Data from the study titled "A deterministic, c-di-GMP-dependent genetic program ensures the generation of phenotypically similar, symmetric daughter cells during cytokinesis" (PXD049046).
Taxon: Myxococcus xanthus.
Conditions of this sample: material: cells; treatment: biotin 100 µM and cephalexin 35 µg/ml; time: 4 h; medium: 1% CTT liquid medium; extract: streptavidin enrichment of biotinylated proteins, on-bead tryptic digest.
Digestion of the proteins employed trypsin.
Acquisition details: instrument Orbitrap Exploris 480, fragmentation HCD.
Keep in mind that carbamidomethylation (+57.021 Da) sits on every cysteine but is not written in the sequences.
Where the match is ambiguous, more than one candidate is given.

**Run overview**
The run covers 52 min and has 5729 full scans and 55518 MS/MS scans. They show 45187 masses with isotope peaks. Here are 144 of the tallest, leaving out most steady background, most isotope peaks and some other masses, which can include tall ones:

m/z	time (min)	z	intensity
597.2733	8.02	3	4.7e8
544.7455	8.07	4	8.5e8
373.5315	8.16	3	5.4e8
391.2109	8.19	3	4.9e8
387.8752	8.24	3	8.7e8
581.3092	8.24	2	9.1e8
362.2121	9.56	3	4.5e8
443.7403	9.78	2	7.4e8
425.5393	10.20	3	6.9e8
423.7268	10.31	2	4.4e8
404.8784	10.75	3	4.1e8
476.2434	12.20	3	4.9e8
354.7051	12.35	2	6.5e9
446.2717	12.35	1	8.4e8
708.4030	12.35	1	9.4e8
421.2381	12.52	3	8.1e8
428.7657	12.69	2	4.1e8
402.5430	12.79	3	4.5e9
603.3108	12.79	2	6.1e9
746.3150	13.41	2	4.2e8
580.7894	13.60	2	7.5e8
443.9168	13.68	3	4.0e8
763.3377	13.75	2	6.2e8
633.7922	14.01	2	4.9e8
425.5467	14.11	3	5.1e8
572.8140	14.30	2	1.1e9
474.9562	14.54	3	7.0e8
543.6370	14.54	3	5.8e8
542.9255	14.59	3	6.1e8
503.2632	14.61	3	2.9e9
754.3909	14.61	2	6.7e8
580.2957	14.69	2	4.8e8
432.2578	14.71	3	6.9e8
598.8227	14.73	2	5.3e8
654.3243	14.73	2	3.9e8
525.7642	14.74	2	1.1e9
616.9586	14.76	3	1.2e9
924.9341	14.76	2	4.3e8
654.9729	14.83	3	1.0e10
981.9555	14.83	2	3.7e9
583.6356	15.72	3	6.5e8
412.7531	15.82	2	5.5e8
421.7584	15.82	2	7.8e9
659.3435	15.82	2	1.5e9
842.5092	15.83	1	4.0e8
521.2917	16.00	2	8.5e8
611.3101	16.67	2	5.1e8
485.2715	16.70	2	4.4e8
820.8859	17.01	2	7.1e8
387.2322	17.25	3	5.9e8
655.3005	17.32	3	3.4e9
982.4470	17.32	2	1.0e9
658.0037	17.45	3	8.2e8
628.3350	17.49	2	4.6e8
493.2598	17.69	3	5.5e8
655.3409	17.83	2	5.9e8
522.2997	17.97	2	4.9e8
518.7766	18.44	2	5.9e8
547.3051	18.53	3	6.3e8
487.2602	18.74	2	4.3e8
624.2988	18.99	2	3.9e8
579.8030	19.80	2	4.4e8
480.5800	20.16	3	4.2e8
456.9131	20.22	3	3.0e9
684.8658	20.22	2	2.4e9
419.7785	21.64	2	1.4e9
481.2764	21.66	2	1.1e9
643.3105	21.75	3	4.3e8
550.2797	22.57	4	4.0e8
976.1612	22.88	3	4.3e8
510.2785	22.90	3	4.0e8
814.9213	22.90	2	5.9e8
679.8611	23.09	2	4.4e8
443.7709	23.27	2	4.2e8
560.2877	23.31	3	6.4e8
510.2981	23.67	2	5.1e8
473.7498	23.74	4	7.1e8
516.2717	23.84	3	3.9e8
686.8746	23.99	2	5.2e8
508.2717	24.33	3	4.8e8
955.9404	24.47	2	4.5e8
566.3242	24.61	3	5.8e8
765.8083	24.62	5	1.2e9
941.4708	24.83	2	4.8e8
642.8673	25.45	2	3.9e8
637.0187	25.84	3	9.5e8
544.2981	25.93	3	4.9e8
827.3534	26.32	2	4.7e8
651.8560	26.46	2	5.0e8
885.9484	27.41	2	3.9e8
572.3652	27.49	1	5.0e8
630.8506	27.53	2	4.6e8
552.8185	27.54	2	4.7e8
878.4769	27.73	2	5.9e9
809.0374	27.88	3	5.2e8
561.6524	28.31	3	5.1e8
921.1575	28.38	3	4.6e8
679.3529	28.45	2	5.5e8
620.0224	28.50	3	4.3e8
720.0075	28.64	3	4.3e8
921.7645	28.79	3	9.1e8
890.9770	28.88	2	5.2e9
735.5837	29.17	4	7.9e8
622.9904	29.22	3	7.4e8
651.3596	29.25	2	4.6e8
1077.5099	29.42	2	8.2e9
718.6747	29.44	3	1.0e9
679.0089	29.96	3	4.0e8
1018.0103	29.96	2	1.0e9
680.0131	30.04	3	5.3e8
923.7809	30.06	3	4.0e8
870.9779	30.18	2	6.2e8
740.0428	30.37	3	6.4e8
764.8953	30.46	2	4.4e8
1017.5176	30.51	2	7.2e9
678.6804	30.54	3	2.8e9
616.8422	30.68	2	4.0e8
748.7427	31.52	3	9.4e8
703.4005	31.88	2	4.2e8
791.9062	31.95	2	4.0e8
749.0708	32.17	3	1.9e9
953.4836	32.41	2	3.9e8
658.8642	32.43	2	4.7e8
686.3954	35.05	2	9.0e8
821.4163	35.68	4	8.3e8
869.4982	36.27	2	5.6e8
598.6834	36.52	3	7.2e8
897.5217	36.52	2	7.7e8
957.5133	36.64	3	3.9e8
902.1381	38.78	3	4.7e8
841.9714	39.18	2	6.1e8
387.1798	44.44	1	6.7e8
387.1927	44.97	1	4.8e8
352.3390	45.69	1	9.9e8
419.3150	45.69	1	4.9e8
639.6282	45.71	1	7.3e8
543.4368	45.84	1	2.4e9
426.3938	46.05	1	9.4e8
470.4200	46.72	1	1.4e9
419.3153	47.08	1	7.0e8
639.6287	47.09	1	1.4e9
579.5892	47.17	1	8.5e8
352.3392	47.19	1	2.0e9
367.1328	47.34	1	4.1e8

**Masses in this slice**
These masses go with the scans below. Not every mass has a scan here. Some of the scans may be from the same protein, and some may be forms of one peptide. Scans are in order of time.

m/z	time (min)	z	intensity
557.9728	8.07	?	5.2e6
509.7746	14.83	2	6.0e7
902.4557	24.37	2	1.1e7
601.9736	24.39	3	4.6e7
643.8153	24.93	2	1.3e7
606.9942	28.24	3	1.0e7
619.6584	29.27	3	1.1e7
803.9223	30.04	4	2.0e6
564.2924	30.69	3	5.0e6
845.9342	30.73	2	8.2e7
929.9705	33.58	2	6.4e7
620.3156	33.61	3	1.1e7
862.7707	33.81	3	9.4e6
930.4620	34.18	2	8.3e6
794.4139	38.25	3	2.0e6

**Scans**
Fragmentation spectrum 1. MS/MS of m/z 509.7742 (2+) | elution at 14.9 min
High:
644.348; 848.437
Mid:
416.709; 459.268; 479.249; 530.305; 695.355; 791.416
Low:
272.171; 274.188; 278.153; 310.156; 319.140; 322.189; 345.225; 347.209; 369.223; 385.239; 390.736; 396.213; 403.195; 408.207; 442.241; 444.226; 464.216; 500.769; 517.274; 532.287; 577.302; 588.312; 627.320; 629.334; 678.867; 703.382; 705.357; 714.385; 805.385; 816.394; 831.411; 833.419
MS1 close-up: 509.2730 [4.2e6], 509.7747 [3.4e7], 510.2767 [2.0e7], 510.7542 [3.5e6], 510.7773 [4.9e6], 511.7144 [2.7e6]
Fragment ions: 274.19: y2 +VR; 345.23: y3 +A; 459.27: y4 +N; 530.31: y5 +A; 644.35: y6 +N; 791.42: y7 +F; 396.21: y7(2+); 848.44: y8 +G; 442.24: y4-NH3; 627.32: y6-NH3; 831.41: y8-NH3; 500.77: prec-H2O(2+); 319.14: GFN internal
Sequences that fit: {"AVGFNANAVR": "near certain"}
Likely interfering peptide: AIQQLGEMK, charge 2, m/z 509.27; its peaks: 278.15: y2; 464.22: y4; 577.30: y5; 705.36: y6; 833.42: y7

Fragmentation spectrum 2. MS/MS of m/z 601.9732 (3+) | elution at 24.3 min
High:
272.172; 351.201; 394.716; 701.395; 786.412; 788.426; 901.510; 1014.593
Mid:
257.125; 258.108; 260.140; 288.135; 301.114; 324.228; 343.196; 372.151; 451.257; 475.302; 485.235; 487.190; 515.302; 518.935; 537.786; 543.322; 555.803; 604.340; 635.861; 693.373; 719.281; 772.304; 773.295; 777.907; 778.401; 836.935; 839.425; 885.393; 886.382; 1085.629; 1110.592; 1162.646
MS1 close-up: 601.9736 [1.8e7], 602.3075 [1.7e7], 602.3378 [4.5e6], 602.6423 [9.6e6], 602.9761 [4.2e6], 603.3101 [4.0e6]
Fragment ions: 475.30: y4; 604.34: y5 +E; 701.40: y6 +P; 351.20: y6(2+); 788.43: y7 +S; 394.72: y7(2+); 901.51: y8 +L; 451.26: y8(2+); 1014.59: y9 +L; 1085.63: y10 +A; 543.32: y10(2+); 635.86: y12(2+) +NA; 693.37: y13(2+) +D; 786.41: y14(2+) +W; 836.94: y15(2+) +T; 719.28: b6; 772.30: b7-H2O; 773.30: b7-NH3; 885.39: b8-H2O; 886.38: b8-NH3; 257.13: NAA internal; 260.14: TW-CO internal; 288.14: TW internal; 301.11: DNA internal; 372.15: DNAA internal; 487.19: WDNA internal
Sequences that fit: {"MTWDNAALLSPETAKR": "near certain"}

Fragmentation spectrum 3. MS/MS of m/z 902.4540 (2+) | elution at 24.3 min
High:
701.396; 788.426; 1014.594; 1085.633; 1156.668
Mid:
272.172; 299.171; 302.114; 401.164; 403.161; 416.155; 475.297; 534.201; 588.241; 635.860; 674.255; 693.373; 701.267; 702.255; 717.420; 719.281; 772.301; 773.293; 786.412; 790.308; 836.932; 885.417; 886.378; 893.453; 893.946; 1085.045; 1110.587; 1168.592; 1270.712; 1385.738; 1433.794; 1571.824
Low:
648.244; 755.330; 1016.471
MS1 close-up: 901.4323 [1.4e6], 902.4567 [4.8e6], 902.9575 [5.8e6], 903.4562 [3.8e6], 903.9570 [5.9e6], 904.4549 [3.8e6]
Same neutral mass as scan 2, at another charge and at about the same time. The peaks in common include that scan's y6, y7, y9, y10, y12(2+), y13(2+), y14(2+) and y15(2+).
Fragment ions: 475.30: y4; 701.40: y6 +PE; 788.43: y7 +S; 1014.59: y9 +LL; 1085.63: y10 +A; 1156.67: y11 +A; 1270.71: y12 +N; 635.86: y12(2+); 1385.74: y13 +D; 693.37: y13(2+); 1571.82: y14 +W; 786.41: y14(2+); 836.93: y15(2+) +T; 534.20: b4; 648.24: b5 +N; 719.28: b6 +A; 401.16: b3-H2O; 701.27: b6-H2O; 702.26: b6-NH3; 772.30: b7-H2O; 773.29: b7-NH3; 886.38: b8-NH3; 893.45: prec-H2O(2+); 893.95: prec-NH3(2+); 302.11: WD internal; 403.16: TWD internal; 416.16: WDN internal
Sequences that fit: {"MTWDNAALLSPETAKR": "near certain"}

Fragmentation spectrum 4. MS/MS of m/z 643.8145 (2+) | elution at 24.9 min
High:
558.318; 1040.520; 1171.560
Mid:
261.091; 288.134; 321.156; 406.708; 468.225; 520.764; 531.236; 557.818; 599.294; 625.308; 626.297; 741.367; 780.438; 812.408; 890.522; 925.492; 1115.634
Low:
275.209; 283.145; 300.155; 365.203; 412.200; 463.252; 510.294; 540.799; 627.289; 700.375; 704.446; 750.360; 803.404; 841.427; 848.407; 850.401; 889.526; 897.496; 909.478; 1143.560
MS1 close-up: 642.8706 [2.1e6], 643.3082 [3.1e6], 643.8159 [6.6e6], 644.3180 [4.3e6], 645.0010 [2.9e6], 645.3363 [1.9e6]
Fragment ions: 261.09: b2 +ME; 531.24: b4 +NR; 741.37: b6 +PL; 812.41: b7 +A; 406.71: b7(2+); 925.49: b8 +L; 463.25: b8(2+); 1040.52: b9 +D; 520.76: b9(2+); 1171.56: b10 +M; 897.50: a8; 1143.56: a10; 300.16: ALD internal; 510.29: PLALD internal
Sequences that fit: {"MENRPLALDMP": "near certain"}

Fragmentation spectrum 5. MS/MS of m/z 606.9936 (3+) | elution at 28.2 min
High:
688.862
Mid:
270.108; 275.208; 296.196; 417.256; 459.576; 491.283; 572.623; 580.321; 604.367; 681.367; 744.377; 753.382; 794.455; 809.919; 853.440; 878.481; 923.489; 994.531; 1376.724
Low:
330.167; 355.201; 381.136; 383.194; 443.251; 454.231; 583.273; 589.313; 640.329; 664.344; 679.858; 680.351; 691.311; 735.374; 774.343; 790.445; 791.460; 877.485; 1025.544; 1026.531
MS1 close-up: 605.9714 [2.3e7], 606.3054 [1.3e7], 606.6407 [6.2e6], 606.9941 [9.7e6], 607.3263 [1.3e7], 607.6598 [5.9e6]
Fragment ions: 417.26: y4; 580.32: y5 +Y; 681.37: y6 +T; 794.46: y7 +L; 923.49: y8 +E; 994.53: y9 +A; 640.33: y12(2+) +GDL; 1376.72: y13 +P; 688.86: y13(2+); 753.38: y14(2+) +E; 809.92: y15(2+) +L; 853.44: y16(2+) +S; 443.25: b4; 664.34: y6-NH3; 679.86: y13-H2O(2+); 680.35: y13-NH3(2+); 744.38: y14-H2O(2+); 296.20: b3-H2O; 270.11: PGD internal; 330.17: SLE internal; 383.19: PGDL internal; 454.23: PGDLA internal; 583.27: PGDLAE internal
Sequences that fit: {"LSLEPGDLAELTYGGRK": "near certain"}

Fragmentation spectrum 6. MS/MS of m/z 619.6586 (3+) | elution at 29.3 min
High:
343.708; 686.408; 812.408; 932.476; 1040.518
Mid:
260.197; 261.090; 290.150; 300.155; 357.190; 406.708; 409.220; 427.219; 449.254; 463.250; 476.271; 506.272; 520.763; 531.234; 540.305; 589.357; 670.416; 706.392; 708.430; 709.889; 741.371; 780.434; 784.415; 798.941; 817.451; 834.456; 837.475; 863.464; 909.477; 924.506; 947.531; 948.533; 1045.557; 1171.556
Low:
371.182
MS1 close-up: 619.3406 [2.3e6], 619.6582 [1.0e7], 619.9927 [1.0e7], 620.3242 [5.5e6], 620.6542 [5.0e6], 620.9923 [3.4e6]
Against scan 4, the neutral mass is about 570.34 Da heavier. Shared peaks include that scan's b4, b6, b7, b7(2+), b8(2+), b9, b9(2+) and b10.
Fragment ions: 260.20: y2 +LK; 476.27: y4 +SE; 589.36: y5 +L; 686.41: y6 +P; 343.71: y6(2+); 817.45: y7 +M; 932.48: y8 +D; 1045.56: y9 +L; 798.94: y14(2+); 863.46: y15(2+) +E; 261.09: b2 +ME; 531.23: b4 +NR; 741.37: b6 +PL; 812.41: b7 +A; 406.71: b7(2+); 463.25: b8(2+) +L; 1040.52: b9 +D; 520.76: b9(2+); 1171.56: b10 +M; 784.42: a7; 300.16: ALD internal; 427.22: PLSE internal; 540.31: PLSEL internal
Sequences that fit: {"MENRPLALDMPLSELK": "near certain"}

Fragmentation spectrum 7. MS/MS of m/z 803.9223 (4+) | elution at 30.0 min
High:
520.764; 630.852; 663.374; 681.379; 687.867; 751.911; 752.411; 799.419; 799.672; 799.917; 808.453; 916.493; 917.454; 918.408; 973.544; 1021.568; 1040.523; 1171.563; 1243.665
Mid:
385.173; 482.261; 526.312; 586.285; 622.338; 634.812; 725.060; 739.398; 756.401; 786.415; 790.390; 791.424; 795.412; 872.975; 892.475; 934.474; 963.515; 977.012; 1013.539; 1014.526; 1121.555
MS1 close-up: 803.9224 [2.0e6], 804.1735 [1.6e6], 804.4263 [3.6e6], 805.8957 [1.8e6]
Against scan 6, this peptide measures about 1355.71 Da heavier. The peaks in common include scan 6's b9, b9(2+) and b10. Moved by the same mass, divided by the ion's charge: scan 6's y6(2+) to 1021.57 (y18(2+) here).
Fragment ions: 526.31: y4; 663.37: y5 +H; 791.42: y6 +Q; 892.48: y7 +T; 963.52: y8 +A; 482.26: y8(2+); 630.85: y11(2+) +PSI; 687.87: y12(2+) +N; 751.91: y13(2+) +K; 808.45: y14(2+) +L; 872.98: y15(2+) +E; 916.49: y16(2+) +S; 1021.57: y18(2+) +PL; 681.38: y18(3+); 725.06: y19(3+) +M; 1040.52: b9; 520.76: b9(2+); 1171.56: b10 +M; 586.29: b10(2+); 634.81: b11(2+) +P; 977.01: b17(2+); 1013.54: b27(3+); 1243.67: y11-NH3; 622.34: y11-NH3(2+); 790.39: b14-H2O(2+); 799.42: prec-H2O(4+); 799.67: prec-NH3(4+); 752.41: y13(2+)+i; 799.92: prec-NH3(4+)+i
Sequences that fit: {"MENRPLALDMPLSELKNPSIATQHTLHR": "near certain"}

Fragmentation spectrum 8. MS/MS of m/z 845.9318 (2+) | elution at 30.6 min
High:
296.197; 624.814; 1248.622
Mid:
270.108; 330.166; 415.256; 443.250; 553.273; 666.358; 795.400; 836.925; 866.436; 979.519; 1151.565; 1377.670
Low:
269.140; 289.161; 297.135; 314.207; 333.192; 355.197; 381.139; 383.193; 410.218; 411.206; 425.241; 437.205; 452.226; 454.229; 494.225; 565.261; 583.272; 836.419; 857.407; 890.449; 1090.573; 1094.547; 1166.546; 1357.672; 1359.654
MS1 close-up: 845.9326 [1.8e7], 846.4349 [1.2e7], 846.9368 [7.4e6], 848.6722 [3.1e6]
Compared with scan 5, the neutral mass is about 128.11 Da lighter. Recurring here: scan 5's b4. Shifted by that mass, divided by the ion's charge: that scan's y7 to 666.36 (y6 here), y9 to 866.44 (y8 here), y13 to 1248.62 (y12 here), y13(2+) to 624.81 (y12(2+) here).
Fragment ions: 289.16: y3 +GGR; 452.23: y4 +Y; 553.27: y5 +T; 666.36: y6 +L; 795.40: y7 +E; 866.44: y8 +A; 979.52: y9 +L; 1094.55: y10 +D; 1151.57: y11 +G; 1248.62: y12 +P; 624.81: y12(2+); 1377.67: y13 +E; 314.21: b3 +LSL; 443.25: b4 +E; 1359.65: y13-H2O; 296.20: b3-H2O; 425.24: b4-H2O; 415.26: a4; 836.93: prec-H2O(2+); 270.11: PGD internal; 330.17: SLE internal; 383.19: PGDL internal; 454.23: PGDLA internal; 583.27: PGDLAE internal
Sequences that fit: {"LSLEPGDLAELTYGGR": "near certain"}

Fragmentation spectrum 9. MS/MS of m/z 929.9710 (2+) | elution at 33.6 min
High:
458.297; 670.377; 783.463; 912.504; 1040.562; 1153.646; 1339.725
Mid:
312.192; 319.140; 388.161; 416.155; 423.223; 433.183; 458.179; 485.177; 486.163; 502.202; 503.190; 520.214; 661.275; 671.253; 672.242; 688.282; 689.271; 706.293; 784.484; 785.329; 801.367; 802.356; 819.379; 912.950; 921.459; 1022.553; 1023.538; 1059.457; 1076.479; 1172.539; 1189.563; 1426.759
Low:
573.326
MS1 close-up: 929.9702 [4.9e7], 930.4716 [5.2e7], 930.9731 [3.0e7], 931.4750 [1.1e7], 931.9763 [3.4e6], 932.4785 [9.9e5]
Fragment ions: 458.30: y4; 573.33: y5 +D; 670.38: y6 +P; 783.46: y7 +L; 912.50: y8 +E; 1040.56: y9 +Q; 1153.65: y10 +L; 1339.73: y11 +W; 1426.76: y12 +S; 319.14: b3 +FGN; 433.18: b4 +N; 520.21: b5 +S; 706.29: b6 +W; 819.38: b7 +L; 1076.48: b9 +QE; 1189.56: b10 +L; 1022.55: y9-H2O; 1023.54: y9-NH3; 416.16: b4-NH3; 502.20: b5-H2O; 503.19: b5-NH3; 688.28: b6-H2O; 689.27: b6-NH3; 801.37: b7-H2O; 802.36: b7-NH3; 1059.46: b9-NH3; 1172.54: b10-NH3; 921.46: prec-NH3(2+); 312.19: PIT internal; 388.16: NSW internal; 423.22: LPDP internal
Sequences that fit: {"FGNNSWLQELPDPITK": "near certain"}

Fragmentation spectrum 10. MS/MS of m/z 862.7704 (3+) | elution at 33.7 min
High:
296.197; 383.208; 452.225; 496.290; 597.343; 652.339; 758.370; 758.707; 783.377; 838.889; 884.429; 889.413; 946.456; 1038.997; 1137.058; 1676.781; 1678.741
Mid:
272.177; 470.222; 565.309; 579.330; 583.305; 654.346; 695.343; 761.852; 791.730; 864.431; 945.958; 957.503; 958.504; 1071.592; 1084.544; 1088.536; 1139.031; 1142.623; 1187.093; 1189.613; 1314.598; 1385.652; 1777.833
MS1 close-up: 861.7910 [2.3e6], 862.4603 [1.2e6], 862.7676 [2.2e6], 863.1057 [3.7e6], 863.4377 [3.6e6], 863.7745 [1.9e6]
Fragment ions: 452.23: y4; 565.31: y5 +L; 652.34: y6 +S; 783.38: y7 +M; 884.43: y8 +T; 1084.54: y10 +TV; 1314.60: y12 +DD; 1385.65: y13 +A; 761.85: y14(2+) +H; 1676.78: y16 +PG; 838.89: y16(2+); 1777.83: y17 +T; 889.41: y17(2+); 945.96: y18(2+) +I; 1039.00: y19(2+) +W; 1088.54: y20(2+) +V; 1137.06: y21(2+) +P; 758.37: y21(3+); 296.20: b3-H2O; 383.21: PVW internal; 496.29: PVWI internal; 597.34: PVWIT internal; 758.71: y21(3+)+i; 946.46: y18(2+)+i
Sequences that fit: {"LTVPVWITPGHADDTVTMSLGYGR": "near certain"}

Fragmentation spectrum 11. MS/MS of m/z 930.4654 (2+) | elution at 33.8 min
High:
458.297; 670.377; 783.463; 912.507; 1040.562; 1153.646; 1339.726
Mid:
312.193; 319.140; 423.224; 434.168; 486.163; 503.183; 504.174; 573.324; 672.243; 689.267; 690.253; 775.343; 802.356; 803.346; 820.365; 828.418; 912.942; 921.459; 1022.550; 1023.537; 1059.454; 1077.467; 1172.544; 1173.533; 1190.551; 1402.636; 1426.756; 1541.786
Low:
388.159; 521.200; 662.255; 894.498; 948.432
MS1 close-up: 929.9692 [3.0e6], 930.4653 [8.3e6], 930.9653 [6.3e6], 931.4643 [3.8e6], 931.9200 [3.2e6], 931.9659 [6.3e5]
Relative to scan 9, this peptide measures about 0.99 Da heavier. The peaks in common include scan 9's y5, y6, y7, y8, y9, y10, y11 and y12. Moved by the same mass: scan 9's b4 to 434.17, b5 to 521.20, b7 to 820.37, b9 to 1077.47, b10 to 1190.55.
Fragment ions: 458.30: y4; 573.32: y5 +D; 670.38: y6 +P; 783.46: y7 +L; 912.51: y8 +E; 1040.56: y9 +Q; 1153.65: y10 +L; 1339.73: y11 +W; 1426.76: y12 +S; 1541.79: y13 +N(+0.98); 828.42: y14(2+) +N; 319.14: b3 +FGN; 434.17: b4 +N(+0.98); 521.20: b5 +S; 820.37: b7 +WL; 1077.47: b9 +QE; 1190.55: b10 +L; 1402.64: b12 +PD; 894.50: y8-H2O; 1022.55: y9-H2O; 1023.54: y9-NH3; 504.17: b5-NH3; 689.27: b6-H2O; 690.25: b6-NH3; 802.36: b7-H2O; 1059.45: b9-H2O; 1172.54: b10-H2O; 1173.53: b10-NH3; 921.46: prec-H2O(2+); 312.19: PIT internal; 423.22: LPDP internal
Sequences that fit: {"FGNN(+0.98)SWLQELPDPITK": "very likely"}

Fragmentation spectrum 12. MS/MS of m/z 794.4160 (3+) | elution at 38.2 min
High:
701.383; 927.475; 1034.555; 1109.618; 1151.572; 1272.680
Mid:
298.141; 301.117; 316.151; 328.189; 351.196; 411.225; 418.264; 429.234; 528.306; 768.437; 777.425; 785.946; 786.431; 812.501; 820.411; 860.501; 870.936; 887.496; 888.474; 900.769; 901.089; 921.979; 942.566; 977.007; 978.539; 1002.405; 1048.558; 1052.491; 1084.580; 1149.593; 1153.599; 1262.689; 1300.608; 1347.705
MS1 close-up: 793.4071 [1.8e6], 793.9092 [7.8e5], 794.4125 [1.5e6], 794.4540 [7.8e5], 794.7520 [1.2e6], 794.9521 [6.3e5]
Fragment ions: nothing assigned
Sequences that fit: unknown

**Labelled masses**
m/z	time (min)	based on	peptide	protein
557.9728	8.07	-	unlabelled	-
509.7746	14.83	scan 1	AVGFNANAVR	Molybdopterin oxidoreductase, iron-sulfur binding subunit (Q1CZF9)
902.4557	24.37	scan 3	MTWDNAALLSPETAKR	Molybdopterin oxidoreductase, iron-sulfur binding subunit (Q1CZF9)
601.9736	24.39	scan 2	MTWDNAALLSPETAKR	Molybdopterin oxidoreductase, iron-sulfur binding subunit (Q1CZF9)
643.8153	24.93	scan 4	MENRPLALDMP	Molybdopterin oxidoreductase, iron-sulfur binding subunit (Q1CZF9)
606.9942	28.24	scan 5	LSLEPGDLAELTYGGRK	Molybdopterin oxidoreductase, iron-sulfur binding subunit (Q1CZF9)
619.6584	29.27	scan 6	MENRPLALDMPLSELK	Molybdopterin oxidoreductase, iron-sulfur binding subunit (Q1CZF9)
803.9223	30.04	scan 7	MENRPLALDMPLSELKNPSIATQHTLHR	Molybdopterin oxidoreductase, iron-sulfur binding subunit (Q1CZF9)
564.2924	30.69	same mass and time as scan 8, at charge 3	LSLEPGDLAELTYGGR	Molybdopterin oxidoreductase, iron-sulfur binding subunit (Q1CZF9)
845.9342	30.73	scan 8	LSLEPGDLAELTYGGR	Molybdopterin oxidoreductase, iron-sulfur binding subunit (Q1CZF9)
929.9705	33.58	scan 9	FGNNSWLQELPDPITK	Molybdopterin oxidoreductase, iron-sulfur binding subunit (Q1CZF9)
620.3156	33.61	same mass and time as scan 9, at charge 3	FGNNSWLQELPDPITK	Molybdopterin oxidoreductase, iron-sulfur binding subunit (Q1CZF9)
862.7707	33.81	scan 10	LTVPVWITPGHADDTVTMSLGYGR	Molybdopterin oxidoreductase, iron-sulfur binding subunit (Q1CZF9)
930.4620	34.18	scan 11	FGNN(+0.98)SWLQELPDPITK	Molybdopterin oxidoreductase, iron-sulfur binding subunit (Q1CZF9)
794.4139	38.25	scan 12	unlabelled	-

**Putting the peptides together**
- Scans 1, 2, 3, 4, 5, 6, 7, 8, 9, 10 and 11: 9 peptides of Molybdopterin oxidoreductase, iron-sulfur binding subunit (MXAN_6079, Q1CZF9). These scans cover residues 641-713, 723-732 and 763-790 of its 1064 residues.